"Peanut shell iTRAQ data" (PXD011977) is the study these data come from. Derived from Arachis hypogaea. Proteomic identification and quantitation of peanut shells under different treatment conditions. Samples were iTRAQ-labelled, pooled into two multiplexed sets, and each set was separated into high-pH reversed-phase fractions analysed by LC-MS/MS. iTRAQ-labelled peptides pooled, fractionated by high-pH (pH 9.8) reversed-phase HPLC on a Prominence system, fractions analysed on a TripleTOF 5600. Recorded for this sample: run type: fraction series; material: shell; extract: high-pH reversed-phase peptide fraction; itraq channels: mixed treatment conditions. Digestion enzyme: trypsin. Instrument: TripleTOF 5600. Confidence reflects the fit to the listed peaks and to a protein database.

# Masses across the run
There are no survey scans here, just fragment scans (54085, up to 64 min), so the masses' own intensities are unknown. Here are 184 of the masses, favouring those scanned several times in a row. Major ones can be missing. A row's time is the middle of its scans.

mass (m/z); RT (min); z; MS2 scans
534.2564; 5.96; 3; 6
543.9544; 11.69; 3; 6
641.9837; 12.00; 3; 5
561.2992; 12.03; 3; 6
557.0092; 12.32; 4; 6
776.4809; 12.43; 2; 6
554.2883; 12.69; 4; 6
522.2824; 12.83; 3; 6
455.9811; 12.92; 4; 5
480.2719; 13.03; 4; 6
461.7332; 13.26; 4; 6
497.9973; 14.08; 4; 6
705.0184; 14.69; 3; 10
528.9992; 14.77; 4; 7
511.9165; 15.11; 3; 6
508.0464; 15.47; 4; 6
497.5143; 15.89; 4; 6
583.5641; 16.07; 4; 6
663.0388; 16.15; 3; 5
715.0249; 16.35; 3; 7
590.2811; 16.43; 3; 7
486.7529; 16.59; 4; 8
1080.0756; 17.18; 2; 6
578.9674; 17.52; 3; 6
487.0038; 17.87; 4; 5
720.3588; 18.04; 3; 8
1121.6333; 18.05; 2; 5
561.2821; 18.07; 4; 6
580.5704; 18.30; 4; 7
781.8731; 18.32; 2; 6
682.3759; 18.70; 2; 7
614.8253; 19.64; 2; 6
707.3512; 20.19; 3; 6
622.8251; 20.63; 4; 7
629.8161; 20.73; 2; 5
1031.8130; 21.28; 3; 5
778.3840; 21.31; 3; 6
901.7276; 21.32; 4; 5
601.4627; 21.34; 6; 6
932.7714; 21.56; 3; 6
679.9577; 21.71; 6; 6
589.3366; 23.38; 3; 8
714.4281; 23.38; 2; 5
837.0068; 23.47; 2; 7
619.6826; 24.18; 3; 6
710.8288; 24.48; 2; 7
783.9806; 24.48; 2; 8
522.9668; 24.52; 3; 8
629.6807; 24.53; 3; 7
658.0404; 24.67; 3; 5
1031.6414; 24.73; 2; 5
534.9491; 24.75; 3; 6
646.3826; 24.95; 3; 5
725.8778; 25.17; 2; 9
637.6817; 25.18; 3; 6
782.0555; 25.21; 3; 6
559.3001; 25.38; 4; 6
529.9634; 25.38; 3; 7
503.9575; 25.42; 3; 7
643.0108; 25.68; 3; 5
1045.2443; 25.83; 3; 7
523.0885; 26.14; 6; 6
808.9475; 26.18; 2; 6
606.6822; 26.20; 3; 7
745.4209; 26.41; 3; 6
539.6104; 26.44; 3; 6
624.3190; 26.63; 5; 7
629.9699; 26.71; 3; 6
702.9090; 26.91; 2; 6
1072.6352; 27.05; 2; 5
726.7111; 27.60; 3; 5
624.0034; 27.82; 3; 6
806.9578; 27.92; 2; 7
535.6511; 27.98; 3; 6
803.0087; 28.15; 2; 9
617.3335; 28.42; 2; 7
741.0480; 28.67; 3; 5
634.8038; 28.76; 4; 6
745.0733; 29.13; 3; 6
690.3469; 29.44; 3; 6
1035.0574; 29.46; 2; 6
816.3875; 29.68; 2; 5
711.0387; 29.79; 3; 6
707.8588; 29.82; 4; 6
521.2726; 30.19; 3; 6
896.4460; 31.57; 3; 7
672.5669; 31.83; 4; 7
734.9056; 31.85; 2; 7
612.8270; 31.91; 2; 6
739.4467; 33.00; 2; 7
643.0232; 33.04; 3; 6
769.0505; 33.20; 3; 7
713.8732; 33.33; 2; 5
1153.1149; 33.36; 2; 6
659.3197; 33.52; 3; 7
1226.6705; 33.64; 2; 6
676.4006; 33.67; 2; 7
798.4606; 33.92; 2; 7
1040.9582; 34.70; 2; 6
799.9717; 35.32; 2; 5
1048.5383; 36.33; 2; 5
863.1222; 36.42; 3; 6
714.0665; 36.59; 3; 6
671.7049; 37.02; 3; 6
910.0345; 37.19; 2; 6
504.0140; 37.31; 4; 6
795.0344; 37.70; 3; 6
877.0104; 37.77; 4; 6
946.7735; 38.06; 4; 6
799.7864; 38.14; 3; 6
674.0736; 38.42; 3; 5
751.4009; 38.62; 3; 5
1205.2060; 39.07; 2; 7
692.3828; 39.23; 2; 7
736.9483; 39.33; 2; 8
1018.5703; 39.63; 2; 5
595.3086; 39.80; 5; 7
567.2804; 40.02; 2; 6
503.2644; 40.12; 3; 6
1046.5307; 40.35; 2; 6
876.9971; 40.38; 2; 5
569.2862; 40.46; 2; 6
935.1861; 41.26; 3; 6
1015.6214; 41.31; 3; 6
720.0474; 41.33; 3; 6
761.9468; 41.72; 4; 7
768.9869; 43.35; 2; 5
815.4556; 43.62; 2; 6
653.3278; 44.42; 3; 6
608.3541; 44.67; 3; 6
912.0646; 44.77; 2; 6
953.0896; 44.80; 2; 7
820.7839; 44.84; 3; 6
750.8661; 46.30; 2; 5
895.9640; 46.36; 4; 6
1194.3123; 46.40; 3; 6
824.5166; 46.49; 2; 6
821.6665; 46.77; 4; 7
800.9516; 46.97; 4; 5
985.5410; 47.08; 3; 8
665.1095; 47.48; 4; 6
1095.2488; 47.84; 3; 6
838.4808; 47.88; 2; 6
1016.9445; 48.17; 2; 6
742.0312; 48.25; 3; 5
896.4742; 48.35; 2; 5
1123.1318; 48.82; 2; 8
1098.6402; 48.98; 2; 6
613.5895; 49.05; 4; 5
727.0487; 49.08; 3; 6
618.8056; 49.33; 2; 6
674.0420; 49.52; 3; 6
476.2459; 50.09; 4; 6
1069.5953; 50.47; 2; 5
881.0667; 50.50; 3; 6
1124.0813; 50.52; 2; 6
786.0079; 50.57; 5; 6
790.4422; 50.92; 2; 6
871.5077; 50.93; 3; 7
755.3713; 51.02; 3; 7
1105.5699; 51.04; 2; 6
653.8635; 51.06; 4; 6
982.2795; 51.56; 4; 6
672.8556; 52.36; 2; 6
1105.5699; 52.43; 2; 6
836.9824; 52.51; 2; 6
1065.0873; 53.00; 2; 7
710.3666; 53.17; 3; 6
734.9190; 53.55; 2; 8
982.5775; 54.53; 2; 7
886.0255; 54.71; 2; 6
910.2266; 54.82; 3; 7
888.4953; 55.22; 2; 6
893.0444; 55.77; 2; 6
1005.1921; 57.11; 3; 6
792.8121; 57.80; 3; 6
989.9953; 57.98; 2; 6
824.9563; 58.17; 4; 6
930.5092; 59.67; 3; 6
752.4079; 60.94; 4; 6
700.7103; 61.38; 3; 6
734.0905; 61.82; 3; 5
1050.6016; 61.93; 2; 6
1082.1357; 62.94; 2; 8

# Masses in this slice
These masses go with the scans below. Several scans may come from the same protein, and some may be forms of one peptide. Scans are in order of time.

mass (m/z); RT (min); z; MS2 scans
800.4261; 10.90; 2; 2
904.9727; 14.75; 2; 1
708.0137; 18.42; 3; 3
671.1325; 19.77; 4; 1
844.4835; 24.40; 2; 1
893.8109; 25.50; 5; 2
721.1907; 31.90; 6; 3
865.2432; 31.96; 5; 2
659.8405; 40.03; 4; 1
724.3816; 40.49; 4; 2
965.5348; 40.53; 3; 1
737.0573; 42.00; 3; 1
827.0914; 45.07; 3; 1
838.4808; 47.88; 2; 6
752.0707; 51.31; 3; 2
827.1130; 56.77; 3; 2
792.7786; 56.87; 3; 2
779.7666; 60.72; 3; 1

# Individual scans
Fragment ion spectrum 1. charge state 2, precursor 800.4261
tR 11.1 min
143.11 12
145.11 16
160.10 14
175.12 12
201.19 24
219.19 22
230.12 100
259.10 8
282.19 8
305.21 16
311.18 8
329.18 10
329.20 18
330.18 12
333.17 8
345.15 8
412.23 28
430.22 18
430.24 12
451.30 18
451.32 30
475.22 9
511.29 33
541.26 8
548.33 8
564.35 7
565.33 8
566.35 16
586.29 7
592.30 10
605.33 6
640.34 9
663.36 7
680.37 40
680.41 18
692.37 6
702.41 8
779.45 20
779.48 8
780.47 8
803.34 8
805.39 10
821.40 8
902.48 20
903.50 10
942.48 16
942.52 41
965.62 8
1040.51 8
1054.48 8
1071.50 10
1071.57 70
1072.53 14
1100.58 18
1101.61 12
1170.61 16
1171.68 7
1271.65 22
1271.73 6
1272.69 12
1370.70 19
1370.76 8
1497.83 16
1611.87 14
Assignments:
y1: 451.32
y2: 566.35
y4: 779.45
y5: 942.52
y6: 1071.57
y7: 1170.61
y9: 1370.76
b2: 230.12
b3: 329.18
b4: 430.22
b7: 821.40
y2-H2O: 548.33
y3-NH3: 663.36
b5-H2O: 511.29
intact tag: 305.21
Matches:
1. TQVTVEYVNDK(+304.21) | 99%

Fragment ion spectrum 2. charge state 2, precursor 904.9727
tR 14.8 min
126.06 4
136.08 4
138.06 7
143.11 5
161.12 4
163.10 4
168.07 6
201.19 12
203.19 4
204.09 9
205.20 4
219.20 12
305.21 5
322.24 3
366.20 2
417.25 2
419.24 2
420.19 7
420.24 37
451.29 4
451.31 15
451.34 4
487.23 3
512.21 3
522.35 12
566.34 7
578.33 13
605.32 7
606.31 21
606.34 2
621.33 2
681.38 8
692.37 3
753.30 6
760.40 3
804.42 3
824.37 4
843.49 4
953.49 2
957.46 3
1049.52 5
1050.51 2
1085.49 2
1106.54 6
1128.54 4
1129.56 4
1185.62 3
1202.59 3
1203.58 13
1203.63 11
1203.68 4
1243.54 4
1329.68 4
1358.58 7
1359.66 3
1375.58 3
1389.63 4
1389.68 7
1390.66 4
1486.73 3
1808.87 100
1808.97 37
Assignments:
y1: 451.31
y2: 566.34
y3: 681.38
y7: 1049.52
y8: 1106.54
y9: 1203.63
y10: 1389.68
b1: 420.24
b2: 606.31
b4: 760.40
b8: 1128.54
b10: 1358.58
y9-H2O: 1185.62
a2: 578.33
Matches:
1. (+304.21)-DWPGPGVDDDK(+304.21) | 99%

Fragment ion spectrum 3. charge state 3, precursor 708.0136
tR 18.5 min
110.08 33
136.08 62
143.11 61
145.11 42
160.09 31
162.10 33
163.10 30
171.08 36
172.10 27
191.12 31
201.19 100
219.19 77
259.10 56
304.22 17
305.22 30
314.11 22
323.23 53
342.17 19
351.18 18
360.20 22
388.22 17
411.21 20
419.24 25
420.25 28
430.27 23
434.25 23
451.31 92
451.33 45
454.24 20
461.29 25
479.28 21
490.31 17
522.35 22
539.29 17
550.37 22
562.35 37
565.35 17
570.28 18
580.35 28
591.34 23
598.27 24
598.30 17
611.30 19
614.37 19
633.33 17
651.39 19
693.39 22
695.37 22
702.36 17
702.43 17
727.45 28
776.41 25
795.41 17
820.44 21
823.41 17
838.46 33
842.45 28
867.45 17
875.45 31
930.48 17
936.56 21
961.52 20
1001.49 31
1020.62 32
Assignments: none made
Matches: no confident match

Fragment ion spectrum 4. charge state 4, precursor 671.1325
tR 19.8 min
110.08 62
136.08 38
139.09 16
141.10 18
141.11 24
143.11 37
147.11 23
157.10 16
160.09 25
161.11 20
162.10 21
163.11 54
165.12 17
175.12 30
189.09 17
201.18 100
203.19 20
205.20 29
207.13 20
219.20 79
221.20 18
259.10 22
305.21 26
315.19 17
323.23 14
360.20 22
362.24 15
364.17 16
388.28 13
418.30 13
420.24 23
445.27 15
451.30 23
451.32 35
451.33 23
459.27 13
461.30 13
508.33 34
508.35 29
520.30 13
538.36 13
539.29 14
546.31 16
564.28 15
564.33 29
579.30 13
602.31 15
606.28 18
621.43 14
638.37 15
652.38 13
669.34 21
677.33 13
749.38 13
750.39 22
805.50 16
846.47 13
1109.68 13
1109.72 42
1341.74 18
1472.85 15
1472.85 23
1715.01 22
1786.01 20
Assignments:
y1: 451.32
y2: 508.35
y3: 621.43
b1: 362.24
b3: 564.33
b5: 1109.72
b8: 1472.85
b10: 1715.01
b11: 1786.01
b2-H2O: 445.27
b3-H2O: 546.31
intact tag: 305.21
Matches:
1. (+304.21)-GTTLK(+304.21)PHELEAFQLGK(+304.21) | 99%

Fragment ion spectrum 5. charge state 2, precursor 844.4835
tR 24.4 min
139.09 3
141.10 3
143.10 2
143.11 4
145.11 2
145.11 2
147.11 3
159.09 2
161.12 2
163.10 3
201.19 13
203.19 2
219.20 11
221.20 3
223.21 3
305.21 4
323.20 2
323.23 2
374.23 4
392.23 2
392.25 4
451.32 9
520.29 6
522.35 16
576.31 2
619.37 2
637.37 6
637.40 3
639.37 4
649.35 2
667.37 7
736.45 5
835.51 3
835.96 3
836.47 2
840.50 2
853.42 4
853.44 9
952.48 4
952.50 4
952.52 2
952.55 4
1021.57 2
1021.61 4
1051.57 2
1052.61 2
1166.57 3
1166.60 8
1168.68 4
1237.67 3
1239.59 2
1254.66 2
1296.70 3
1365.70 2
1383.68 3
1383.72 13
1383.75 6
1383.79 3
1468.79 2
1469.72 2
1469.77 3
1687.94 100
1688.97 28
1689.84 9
Assignments:
y1: 451.32
y2: 522.35
y4: 736.45
y5: 835.51
y6: 1021.61
y7: 1168.68
b1: 392.25
b3: 667.37
b4: 853.44
b5: 952.52
b7: 1166.60
b8: 1237.67
y3-H2O: 619.37
y7-NH3++: 576.31
b3-H2O: 649.35
a3: 639.37
precursor-NH3++: 835.96
imm(W): 159.09
intact tag: 305.21
Matches:
1. (+304.21)-SQFWVVDAK(+304.21) | 99%

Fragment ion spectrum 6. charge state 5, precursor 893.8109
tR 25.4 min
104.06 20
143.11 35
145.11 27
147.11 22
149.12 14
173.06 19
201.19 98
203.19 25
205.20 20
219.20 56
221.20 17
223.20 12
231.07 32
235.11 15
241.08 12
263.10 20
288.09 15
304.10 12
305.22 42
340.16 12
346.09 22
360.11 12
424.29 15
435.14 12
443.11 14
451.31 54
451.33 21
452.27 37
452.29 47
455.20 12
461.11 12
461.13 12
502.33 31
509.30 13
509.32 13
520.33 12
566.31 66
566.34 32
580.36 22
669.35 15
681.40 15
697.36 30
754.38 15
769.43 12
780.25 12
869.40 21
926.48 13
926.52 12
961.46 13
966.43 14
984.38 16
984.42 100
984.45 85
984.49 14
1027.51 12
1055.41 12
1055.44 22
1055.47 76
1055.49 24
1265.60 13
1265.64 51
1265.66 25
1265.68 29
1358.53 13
Assignments:
y1: 451.31
y2: 580.36
y3: 681.40
y6: 926.52
y10: 1265.66
b1: 452.29
b2: 509.30
b3: 566.31
b4: 697.36
b5: 754.38
b7: 984.45
b8: 1055.47
b7-H2O: 966.43
a1: 424.29
internal-MGD: 304.10
internal-PGGQ: 340.16
Matches:
1. (+304.21)-FGGMGDDAMGDFDDDDDDEQEVSK(+304.21)PGGQGTSTEK(+304.21) | 90%

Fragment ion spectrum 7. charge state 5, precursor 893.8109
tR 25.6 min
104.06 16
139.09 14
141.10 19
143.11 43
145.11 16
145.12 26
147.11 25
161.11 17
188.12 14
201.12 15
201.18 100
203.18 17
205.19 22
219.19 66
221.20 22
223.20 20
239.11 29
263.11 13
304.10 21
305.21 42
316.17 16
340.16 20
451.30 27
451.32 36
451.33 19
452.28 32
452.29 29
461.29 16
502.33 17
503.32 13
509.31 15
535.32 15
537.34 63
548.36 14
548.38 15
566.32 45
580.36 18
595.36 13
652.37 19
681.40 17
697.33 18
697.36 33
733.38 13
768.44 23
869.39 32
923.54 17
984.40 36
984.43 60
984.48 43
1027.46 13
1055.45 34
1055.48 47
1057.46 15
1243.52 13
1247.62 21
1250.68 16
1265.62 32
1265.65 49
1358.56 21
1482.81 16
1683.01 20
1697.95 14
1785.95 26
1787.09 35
Same precursor as scan 6 and at about the same time. Shared peaks include that scan's b3, b4, b7, b8, y1, y2, y3 and y10.
Assignments:
y1: 451.32
y2: 580.36
y3: 681.40
y4: 768.44
y10: 1265.65
y11: 1697.95
b1: 452.28
b3: 566.32
b4: 697.36
b7: 984.43
b8: 1055.48
b10: 1243.52
b11: 1358.56
internal-MGD: 304.10
imm(M): 104.06
intact tag: 305.21
Matches:
1. (+304.21)-FGGMGDDAMGDFDDDDDDEQEVSK(+304.21)PGGQGTSTEK(+304.21) | 90%

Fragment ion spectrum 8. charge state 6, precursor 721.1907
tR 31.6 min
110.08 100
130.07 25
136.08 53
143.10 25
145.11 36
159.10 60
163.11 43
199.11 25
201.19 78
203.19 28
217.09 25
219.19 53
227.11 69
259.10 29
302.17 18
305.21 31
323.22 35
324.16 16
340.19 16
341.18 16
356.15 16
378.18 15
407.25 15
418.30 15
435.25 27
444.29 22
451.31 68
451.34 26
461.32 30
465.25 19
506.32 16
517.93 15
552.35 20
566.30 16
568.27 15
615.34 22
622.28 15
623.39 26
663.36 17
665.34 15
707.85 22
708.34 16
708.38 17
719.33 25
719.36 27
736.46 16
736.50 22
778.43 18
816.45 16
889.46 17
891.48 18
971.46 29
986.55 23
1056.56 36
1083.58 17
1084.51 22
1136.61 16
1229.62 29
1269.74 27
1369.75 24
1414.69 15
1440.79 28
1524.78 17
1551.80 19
Assignments:
y1: 451.31
y3: 623.39
y4: 736.50
b1: 461.32
b4: 816.45
b6: 986.55
b9: 1229.62
b11: 1414.69
b11++: 707.85
b12: 1551.80
b12+++: 517.93
Matches:
1. (+304.21)-RPEEIGAGDQGHMFGYATDETPELM(+15.99)PLSHVLATK(+304.21) | 45%
2. (+304.21)-RPEEIGAGDQGHM(+15.99)FGYATDETPELMPLSHVLATK(+304.21) | 40%

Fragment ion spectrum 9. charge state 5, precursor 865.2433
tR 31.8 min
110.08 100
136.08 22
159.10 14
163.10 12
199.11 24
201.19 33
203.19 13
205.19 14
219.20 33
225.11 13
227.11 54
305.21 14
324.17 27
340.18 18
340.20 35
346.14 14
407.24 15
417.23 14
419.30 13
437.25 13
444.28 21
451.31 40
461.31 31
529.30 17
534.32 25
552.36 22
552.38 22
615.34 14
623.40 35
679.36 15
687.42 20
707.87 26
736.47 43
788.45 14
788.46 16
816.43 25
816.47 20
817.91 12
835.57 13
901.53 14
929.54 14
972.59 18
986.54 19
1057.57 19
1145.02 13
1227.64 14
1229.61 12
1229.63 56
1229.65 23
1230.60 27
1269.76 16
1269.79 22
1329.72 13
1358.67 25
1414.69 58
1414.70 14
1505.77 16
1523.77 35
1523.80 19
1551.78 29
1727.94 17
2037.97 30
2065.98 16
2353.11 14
Assignments:
y1: 451.31
y2: 552.36
y3: 623.40
y4: 736.47
y5: 835.57
y9: 1269.79
b1: 461.31
b3: 687.42
b5: 929.54
b6: 986.54
b7++: 529.30
b9: 1229.65
b10++: 679.36
b11: 1414.70
b11++: 707.87
b12: 1551.78
b16: 2065.98
b19: 2353.11
a16: 2037.97
imm(Y): 136.08
Matches:
1. (+304.21)-RPEEIGAGDQGHM(+15.99)FGYATDETPELMPLSHVLATK(+304.21) | 55%
2. (+304.21)-RPEEIGAGDQGHMFGYATDETPELM(+15.99)PLSHVLATK(+304.21) | 40%

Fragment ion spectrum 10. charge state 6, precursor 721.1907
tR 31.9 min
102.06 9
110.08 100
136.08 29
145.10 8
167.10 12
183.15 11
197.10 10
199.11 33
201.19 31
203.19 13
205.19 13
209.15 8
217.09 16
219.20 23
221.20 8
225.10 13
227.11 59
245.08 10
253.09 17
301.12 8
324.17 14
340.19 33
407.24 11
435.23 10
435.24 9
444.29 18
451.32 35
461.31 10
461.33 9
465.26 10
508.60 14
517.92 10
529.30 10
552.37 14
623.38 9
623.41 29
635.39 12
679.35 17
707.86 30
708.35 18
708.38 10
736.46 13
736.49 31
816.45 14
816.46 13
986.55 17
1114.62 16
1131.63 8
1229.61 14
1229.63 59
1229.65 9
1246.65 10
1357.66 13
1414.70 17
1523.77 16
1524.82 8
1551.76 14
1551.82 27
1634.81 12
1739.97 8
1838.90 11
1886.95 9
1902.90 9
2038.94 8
Assignments:
y1: 451.32
y2: 552.37
y3: 623.41
y4: 736.49
y9++: 635.39
y13: 1739.97
b1: 461.31
b4: 816.45
b5++: 465.26
b6: 986.55
b7++: 529.30
b8: 1114.62
b9: 1229.65
b10++: 679.35
b11: 1414.70
b11++: 707.86
b12: 1551.76
b12+++: 517.92
b15: 1902.90
b13-CH4SO: 1634.81
b15-CH4SO: 1838.90
a12: 1523.77
internal-PEL: 340.19
Matches:
1. (+304.21)-RPEEIGAGDQGHM(+15.99)FGYATDETPELMPLSHVLATK(+304.21) | 85%
2. (+304.21)-RPEEIGAGDQGHMFGYATDETPELM(+15.99)PLSHVLATK(+304.21) | 15%

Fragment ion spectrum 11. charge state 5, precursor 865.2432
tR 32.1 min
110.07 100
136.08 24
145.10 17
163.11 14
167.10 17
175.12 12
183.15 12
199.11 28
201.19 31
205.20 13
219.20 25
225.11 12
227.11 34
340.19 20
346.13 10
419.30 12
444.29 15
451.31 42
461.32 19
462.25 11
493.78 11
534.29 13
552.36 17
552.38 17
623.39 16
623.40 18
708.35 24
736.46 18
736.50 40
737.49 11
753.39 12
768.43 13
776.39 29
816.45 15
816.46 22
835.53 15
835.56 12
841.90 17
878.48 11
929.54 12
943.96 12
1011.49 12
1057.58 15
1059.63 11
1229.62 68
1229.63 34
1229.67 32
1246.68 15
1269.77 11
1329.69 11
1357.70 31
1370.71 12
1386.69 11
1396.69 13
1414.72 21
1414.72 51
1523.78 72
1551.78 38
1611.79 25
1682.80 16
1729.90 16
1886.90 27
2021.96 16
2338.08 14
The same neutral mass as scan 10, in a different charge state and at about the same time. A modification may sit on another residue here, which would move the fragments between the two sites. The peaks in common include scan 10's b4, b9, b11, b12, y1, y2, y3 and y4.
Assignments:
y1: 451.31
y2: 552.36
y3: 623.40
y4: 736.50
y5: 835.56
y7: 1059.63
y9: 1269.77
b1: 461.32
b4: 816.45
b5: 929.54
b6++: 493.78
b7: 1057.58
b9: 1229.63
b10: 1357.70
b11: 1414.72
b12: 1551.78
b12++: 776.39
b13: 1682.80
b13++: 841.90
b15: 1886.90
b15++: 943.96
b11-H2O: 1396.69
a12: 1523.78
internal-PEL: 340.19
internal-TDE: 346.13
Matches:
1. (+304.21)-RPEEIGAGDQGHMFGYATDETPELM(+15.99)PLSHVLATK(+304.21) | 99%

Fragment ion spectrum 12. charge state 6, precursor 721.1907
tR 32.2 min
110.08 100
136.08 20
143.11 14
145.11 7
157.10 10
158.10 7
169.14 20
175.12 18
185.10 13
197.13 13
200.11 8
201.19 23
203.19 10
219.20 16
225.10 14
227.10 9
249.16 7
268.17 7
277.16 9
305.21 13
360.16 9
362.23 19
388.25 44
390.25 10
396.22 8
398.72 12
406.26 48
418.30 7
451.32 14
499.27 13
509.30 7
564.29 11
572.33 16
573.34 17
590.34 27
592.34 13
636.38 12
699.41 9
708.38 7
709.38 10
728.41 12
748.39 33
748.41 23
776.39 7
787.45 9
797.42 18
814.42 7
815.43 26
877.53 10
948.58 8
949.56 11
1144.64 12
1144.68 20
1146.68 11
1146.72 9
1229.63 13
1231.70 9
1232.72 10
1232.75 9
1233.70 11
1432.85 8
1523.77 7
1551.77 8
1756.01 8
Assignments:
y1: 451.32
y13: 1756.01
b9: 1229.63
b12: 1551.77
b12++: 776.39
y2-NH3++: 268.17
a12: 1523.77
intact tag: 305.21
Matches:
1. (+304.21)-RPEEIGAGDQGHMFGYATDETPELM(+15.99)PLSHVLATK(+304.21) | 45%
2. (+304.21)-RPEEIGAGDQGHM(+15.99)FGYATDETPELMPLSHVLATK(+304.21) | 15%

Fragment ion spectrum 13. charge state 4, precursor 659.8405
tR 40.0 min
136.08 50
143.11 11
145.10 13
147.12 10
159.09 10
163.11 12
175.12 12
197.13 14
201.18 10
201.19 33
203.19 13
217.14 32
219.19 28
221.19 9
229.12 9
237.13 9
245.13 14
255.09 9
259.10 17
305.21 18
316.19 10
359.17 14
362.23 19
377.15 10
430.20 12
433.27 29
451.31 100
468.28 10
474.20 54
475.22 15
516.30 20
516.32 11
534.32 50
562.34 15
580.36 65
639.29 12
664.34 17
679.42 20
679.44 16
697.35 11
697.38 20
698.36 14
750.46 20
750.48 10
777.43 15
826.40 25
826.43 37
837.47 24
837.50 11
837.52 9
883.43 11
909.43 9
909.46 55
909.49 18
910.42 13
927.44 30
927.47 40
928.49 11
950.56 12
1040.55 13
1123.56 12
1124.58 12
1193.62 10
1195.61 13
Assignments: none made
Matches: none found

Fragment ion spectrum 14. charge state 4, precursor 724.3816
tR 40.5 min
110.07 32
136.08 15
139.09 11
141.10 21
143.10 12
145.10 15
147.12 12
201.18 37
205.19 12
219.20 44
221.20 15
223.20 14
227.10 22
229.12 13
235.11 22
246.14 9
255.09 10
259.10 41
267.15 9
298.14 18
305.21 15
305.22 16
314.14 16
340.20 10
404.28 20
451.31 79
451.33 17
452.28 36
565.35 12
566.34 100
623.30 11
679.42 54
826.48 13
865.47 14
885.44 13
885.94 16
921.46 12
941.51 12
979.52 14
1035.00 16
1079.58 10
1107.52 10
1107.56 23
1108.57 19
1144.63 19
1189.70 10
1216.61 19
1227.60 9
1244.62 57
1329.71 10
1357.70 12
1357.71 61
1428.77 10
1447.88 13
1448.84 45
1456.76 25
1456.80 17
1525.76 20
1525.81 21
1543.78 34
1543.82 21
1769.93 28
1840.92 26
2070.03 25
Assignments:
y1: 451.31
y2: 566.34
y4: 826.48
y5: 941.51
b1: 452.28
b2: 565.35
b3: 679.42
b5: 865.47
b6: 979.52
b7: 1107.56
b8: 1244.62
b9: 1357.71
b10: 1456.80
b11: 1543.82
b13: 1769.93
b13++: 885.44
b14: 1840.92
b17++: 1108.57
b8-NH3: 1227.60
b11-H2O: 1525.81
a7: 1079.58
a9: 1329.71
internal-PE: 227.10
imm(H): 110.07
b13++ isotope: 885.94
Matches:
1. (+304.21)-FINADNQHLVSPEAIDFLDK(+304.21) | 99%

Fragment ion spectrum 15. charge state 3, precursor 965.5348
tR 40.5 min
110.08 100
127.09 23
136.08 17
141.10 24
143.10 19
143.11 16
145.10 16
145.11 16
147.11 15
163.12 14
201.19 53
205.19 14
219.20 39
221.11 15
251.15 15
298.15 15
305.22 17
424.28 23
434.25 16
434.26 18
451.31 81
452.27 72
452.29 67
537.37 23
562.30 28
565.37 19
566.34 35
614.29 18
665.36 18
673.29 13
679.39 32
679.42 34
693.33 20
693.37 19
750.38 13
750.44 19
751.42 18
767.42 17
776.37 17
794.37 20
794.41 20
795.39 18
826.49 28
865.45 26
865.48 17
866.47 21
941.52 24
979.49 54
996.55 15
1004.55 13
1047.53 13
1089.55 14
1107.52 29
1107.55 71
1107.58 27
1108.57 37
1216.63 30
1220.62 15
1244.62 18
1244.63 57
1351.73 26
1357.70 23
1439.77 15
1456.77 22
Same neutral mass as scan 14, at another charge and at about the same time. Recurring here: that scan's b8, b9, b10, b17++, y1, y2, y4 and y5.
Assignments:
y1: 451.31
y2: 566.34
y4: 826.49
y5: 941.52
y9: 1351.73
b1: 452.27
b2: 565.37
b3: 679.42
b4: 750.44
b5: 865.48
b6: 979.49
b7: 1107.58
b8: 1244.63
b9: 1357.70
b10: 1456.77
b17++: 1108.57
b7-H2O: 1089.55
b10-NH3: 1439.77
a1: 424.28
a2: 537.37
a8: 1216.63
Matches:
1. (+304.21)-FINADNQHLVSPEAIDFLDK(+304.21) | 99%

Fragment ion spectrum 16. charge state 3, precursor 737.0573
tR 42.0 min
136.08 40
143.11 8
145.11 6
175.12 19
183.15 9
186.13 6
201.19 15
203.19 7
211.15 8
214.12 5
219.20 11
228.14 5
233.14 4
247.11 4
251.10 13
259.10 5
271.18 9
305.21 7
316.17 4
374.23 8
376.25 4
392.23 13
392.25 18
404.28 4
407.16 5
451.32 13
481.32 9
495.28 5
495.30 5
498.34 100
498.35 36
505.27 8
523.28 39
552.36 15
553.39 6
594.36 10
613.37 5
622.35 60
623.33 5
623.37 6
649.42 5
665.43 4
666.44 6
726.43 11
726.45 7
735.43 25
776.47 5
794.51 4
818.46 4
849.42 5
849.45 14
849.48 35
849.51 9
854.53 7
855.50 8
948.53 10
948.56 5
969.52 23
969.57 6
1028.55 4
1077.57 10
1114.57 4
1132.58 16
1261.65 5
Assignments:
y1: 175.12
y4: 498.34
y5: 613.37
y6: 726.45
y7: 855.50
y8: 969.52
y10: 1261.65
b1: 392.25
b2: 523.28
b3: 622.35
b4: 735.43
b5: 849.48
b6: 948.56
b7: 1077.57
y4-NH3: 481.32
y9-H2O: 1114.57
b2-H2O: 505.27
a2: 495.28
a3: 594.36
intact tag: 305.21
Matches:
1. (+304.21)-SMVINVEYNQ(+0.98)LDPLLR | 80%
2. (+304.21)-SMVINVEYN(+0.98)QLDPLLR | 10%
3. (+304.21)-SMVINVEYNQLDPLLR with an M+1 precursor | 5%

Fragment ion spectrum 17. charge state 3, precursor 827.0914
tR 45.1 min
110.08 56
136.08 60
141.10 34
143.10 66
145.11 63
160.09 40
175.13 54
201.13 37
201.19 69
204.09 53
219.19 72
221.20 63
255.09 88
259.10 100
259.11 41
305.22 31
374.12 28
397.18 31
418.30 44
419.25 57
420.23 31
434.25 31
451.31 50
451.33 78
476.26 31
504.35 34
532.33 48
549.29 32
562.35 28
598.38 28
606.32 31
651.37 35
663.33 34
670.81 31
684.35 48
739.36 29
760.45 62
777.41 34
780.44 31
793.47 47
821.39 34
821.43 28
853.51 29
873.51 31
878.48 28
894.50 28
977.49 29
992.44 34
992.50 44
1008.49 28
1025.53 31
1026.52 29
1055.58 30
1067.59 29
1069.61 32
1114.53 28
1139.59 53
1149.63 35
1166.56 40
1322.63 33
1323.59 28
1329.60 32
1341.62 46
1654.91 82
Assignments:
y4: 476.26
y6: 684.35
y7: 821.43
y9: 977.49
b1: 419.25
b2: 532.33
b4: 760.45
b5: 873.51
b7: 1149.63
b15-H2O++: 992.50
a2: 504.35
Matches:
1. (+304.21)-NLVELFEYGMGVHHAGMLR with an M+2 precursor | 85%

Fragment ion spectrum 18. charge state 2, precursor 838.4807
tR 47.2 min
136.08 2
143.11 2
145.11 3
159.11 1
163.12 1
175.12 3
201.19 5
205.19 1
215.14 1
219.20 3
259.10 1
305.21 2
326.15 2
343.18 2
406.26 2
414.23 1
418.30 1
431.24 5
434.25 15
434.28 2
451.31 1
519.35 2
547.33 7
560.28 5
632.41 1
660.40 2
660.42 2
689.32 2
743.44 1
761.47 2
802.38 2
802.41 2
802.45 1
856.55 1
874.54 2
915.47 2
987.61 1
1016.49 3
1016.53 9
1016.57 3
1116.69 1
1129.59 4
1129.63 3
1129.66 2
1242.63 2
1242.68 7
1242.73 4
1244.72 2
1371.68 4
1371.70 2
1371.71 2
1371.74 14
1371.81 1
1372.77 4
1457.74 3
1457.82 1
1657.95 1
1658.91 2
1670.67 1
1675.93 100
Assignments:
y4: 431.24
y5: 560.28
y6: 689.32
y7: 802.41
y9: 1016.53
y10: 1129.63
y11: 1242.73
b1: 434.25
b2: 547.33
b3: 660.42
b4: 761.47
b7: 1116.69
b5-H2O: 856.55
a1: 406.26
a2: 519.35
intact tag: 305.21
Matches:
1. (+304.21)-ELITILEEAGQR | 99%

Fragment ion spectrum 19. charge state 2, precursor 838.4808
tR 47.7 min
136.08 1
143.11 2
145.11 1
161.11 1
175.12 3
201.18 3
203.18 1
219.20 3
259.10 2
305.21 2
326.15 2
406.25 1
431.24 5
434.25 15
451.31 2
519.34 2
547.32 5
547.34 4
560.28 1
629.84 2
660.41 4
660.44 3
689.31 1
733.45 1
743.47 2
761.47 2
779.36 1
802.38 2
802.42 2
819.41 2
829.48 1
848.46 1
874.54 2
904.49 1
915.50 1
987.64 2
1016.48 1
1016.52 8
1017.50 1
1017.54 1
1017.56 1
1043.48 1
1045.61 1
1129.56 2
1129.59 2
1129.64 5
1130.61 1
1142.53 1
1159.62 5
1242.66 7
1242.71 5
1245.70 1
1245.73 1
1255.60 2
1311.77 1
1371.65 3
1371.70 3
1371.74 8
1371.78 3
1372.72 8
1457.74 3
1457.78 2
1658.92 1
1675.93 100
Same precursor as scan 18. The peaks in common include scan 18's b3, b4, y4, y5, y7, y9, y10 and y11.
Assignments:
y1: 175.12
y4: 431.24
y5: 560.28
y7: 802.42
y8: 915.50
y9: 1016.52
y10: 1129.64
y11: 1242.71
b1: 434.25
b2: 547.34
b3: 660.44
b4: 761.47
b5: 874.54
b6: 987.64
b8: 1245.73
b4-H2O: 743.47
a2: 519.34
precursor-H2O++: 829.48
Matches:
1. (+304.21)-ELITILEEAGQR | 99%

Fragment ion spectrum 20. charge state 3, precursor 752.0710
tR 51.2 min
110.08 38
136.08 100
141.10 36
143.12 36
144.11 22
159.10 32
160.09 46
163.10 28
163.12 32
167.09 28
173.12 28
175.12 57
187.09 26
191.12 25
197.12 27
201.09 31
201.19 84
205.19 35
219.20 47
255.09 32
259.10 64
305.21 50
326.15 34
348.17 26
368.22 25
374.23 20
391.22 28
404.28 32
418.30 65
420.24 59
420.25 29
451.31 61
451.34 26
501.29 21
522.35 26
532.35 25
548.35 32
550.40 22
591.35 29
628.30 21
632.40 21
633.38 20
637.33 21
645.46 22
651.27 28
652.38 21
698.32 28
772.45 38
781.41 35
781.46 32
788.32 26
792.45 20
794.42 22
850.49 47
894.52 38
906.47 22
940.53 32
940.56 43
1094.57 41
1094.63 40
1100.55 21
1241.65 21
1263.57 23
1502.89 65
Assignments:
y1: 451.31
y2: 522.35
y5: 850.49
b1: 418.30
b5: 894.52
b8: 1241.65
y3-H2O: 632.40
y3-NH3: 633.38
intact tag: 305.21
Matches:
1. (+304.21)-LYAEIAEFYAEQAK(+304.21) | 90%

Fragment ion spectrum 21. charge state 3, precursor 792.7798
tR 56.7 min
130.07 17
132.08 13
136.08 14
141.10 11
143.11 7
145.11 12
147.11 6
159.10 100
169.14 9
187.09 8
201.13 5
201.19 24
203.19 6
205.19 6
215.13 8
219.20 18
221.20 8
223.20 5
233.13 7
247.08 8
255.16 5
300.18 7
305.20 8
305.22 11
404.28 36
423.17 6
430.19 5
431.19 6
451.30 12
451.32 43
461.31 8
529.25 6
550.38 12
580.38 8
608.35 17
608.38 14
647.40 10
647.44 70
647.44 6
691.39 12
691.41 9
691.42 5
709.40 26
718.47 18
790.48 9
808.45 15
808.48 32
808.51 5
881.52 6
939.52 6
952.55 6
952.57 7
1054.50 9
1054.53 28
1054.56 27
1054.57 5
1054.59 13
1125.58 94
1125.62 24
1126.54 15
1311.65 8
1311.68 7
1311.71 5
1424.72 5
Assignments:
y1: 451.32
y2: 550.38
y3: 647.44
y4: 718.47
y6: 952.57
b1: 404.28
b2: 461.31
b3: 608.38
b4: 709.40
b5: 808.48
b6: 939.52
b7: 1054.56
b8: 1125.58
b9: 1311.68
b4-H2O: 691.41
b5-H2O: 790.48
a3: 580.38
Matches:
1. (+304.21)-VGFTVMDAWLAYAPVK(+304.21) | 99%

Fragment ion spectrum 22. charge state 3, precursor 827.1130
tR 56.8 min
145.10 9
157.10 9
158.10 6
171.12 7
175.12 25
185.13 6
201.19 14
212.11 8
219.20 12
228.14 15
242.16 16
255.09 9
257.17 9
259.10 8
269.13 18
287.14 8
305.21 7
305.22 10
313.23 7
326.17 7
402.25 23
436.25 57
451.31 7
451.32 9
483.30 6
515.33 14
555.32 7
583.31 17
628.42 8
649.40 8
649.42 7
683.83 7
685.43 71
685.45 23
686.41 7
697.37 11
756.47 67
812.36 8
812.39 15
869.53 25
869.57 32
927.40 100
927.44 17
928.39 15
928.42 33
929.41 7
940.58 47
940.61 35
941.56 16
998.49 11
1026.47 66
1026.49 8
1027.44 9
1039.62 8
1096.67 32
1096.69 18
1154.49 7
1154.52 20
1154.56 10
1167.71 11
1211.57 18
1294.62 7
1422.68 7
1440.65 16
Assignments:
y4: 402.25
y5: 515.33
y6: 628.42
y7: 685.43
y8: 756.47
y9: 869.57
y10: 940.58
y12: 1096.69
y13: 1167.71
b1: 436.25
b2: 583.31
b3: 697.37
b4: 812.39
b5: 927.40
b6: 1026.49
b7: 1154.56
b8: 1211.57
b11: 1440.65
b9-H2O: 1294.62
b11-H2O: 1422.68
a2: 555.32
a6: 998.49
internal-VQ: 228.14
Matches:
1. (+304.21)-MFNDDVQGTAGVAIAGLLGAVR | 99%

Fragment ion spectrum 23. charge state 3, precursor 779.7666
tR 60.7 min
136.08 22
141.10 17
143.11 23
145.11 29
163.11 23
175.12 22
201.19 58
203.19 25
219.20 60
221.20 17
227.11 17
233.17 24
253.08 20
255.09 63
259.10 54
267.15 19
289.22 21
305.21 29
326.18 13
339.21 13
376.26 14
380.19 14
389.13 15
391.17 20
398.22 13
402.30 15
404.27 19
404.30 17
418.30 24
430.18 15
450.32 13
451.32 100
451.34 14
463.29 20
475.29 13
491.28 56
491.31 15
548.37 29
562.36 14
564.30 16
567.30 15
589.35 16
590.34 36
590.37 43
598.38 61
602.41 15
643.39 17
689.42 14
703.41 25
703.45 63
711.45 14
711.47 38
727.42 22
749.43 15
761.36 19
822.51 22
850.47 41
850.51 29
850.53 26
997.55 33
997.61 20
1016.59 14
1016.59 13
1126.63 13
Assignments:
y1: 451.32
y2: 598.38
y3: 711.47
b1: 491.28
b2: 590.37
b3: 703.45
b4: 850.51
y4-NH3++: 404.27
a1: 463.29
a2: 562.36
a4: 822.51
intact tag: 305.21
Matches:
1. (+304.21)-WVLFFQDTN(+0.98)GLLFK(+304.21) | 60%
2. (+304.21)-WVLFFQ(+0.98)DTNGLLFK(+304.21) | 15%
3. (+304.21)-WVLFFQDTNGLLFK(+304.21) with an M+1 precursor | 15%

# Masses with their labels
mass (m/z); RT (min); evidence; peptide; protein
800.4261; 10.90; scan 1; TQVTVEYVNDK(+304.21); S-adenosylmethionine synthase (A0A445EKE3)
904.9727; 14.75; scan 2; (+304.21)-DWPGPGVDDDK(+304.21); UTP-monosaccharide-1-phosphate uridylyltransferase (A0A445BST8)
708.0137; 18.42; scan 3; no label; -
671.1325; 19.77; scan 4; (+304.21)-GTTLK(+304.21)PHELEAFQLGK(+304.21); Glabrous enhancer-binding protein-like DBD domain-containing protein (A0A445CTY4)
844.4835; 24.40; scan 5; (+304.21)-SQFWVVDAK(+304.21); Malic enzyme (A0A445EIS2)
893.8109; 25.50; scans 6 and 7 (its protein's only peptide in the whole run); (+304.21)-FGGMGDDAMGDFDDDDDDEQEVSK(+304.21)PGGQGTSTEK(+304.21); Co-chaperone protein p23 (A0A445E8B4) (rests on one peptide)
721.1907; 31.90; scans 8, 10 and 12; (+304.21)-RPEEIGAGDQGHM(+15.99)FGYATDETPELMPLSHVLATK(+304.21) (site uncertain); S-adenosylmethionine synthase (A0A445EKE3)
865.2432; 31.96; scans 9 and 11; (+304.21)-RPEEIGAGDQGHMFGYATDETPELM(+15.99)PLSHVLATK(+304.21); S-adenosylmethionine synthase (A0A445EKE3)
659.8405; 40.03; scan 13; no label; -
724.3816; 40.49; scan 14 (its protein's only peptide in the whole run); (+304.21)-FINADNQHLVSPEAIDFLDK(+304.21); Casein kinase II subunit alpha (A0A445ETE7) (rests on one peptide)
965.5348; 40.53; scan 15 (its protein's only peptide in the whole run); (+304.21)-FINADNQHLVSPEAIDFLDK(+304.21); Casein kinase II subunit alpha (A0A445ETE7) (rests on one peptide)
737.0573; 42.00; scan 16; (+304.21)-SMVINVEYNQ(+0.98)LDPLLR (modification uncertain); UTP-monosaccharide-1-phosphate uridylyltransferase (A0A445BST8)
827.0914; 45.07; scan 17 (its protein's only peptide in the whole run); (+304.21)-NLVELFEYGMGVHHAGMLR with an M+2 precursor; RNA helicase (A0A444X7M2) (rests on one peptide)
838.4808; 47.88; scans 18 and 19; (+304.21)-ELITILEEAGQR; RNA helicase (A0A445BUS5)
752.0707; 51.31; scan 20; (+304.21)-LYAEIAEFYAEQAK(+304.21); Glabrous enhancer-binding protein-like DBD domain-containing protein (A0A445CTY4)
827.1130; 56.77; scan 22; (+304.21)-MFNDDVQGTAGVAIAGLLGAVR; Malic enzyme (A0A445EIS2)
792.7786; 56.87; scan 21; (+304.21)-VGFTVMDAWLAYAPVK(+304.21); UTP-monosaccharide-1-phosphate uridylyltransferase (A0A445BST8)
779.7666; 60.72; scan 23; (+304.21)-WVLFFQDTN(+0.98)GLLFK(+304.21) (modification uncertain); UTP-monosaccharide-1-phosphate uridylyltransferase (A0A445BST8)

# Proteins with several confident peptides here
- Scans 1, 8, 9, 10 and 11: 2 peptides of S-adenosylmethionine synthase (Ahy_A01g000520, A0A445EKE3). These scans cover residues 116-149 and 172-182 of its 244 residues. Scan 12 may belong here too.
- Scans 2, 16, 21 and 23: 4 peptides of UTP-monosaccharide-1-phosphate uridylyltransferase (Ahy_A08g038181, A0A445BST8). These scans cover residues 34-44, 263-276, 318-333 and 415-430 of its 612 residues.
- Scans 4 and 20: 2 peptides of Glabrous enhancer-binding protein-like DBD domain-containing protein (Ahy_A06g029584, A0A445CTY4). These scans cover residues 247-262 and 366-379 of its 390 residues.
- Scans 5 and 22: 2 peptides of Malic enzyme (Ahy_A02g010012, A0A445EIS2). These scans cover residues 304-325 and 375-383 of its 622 residues.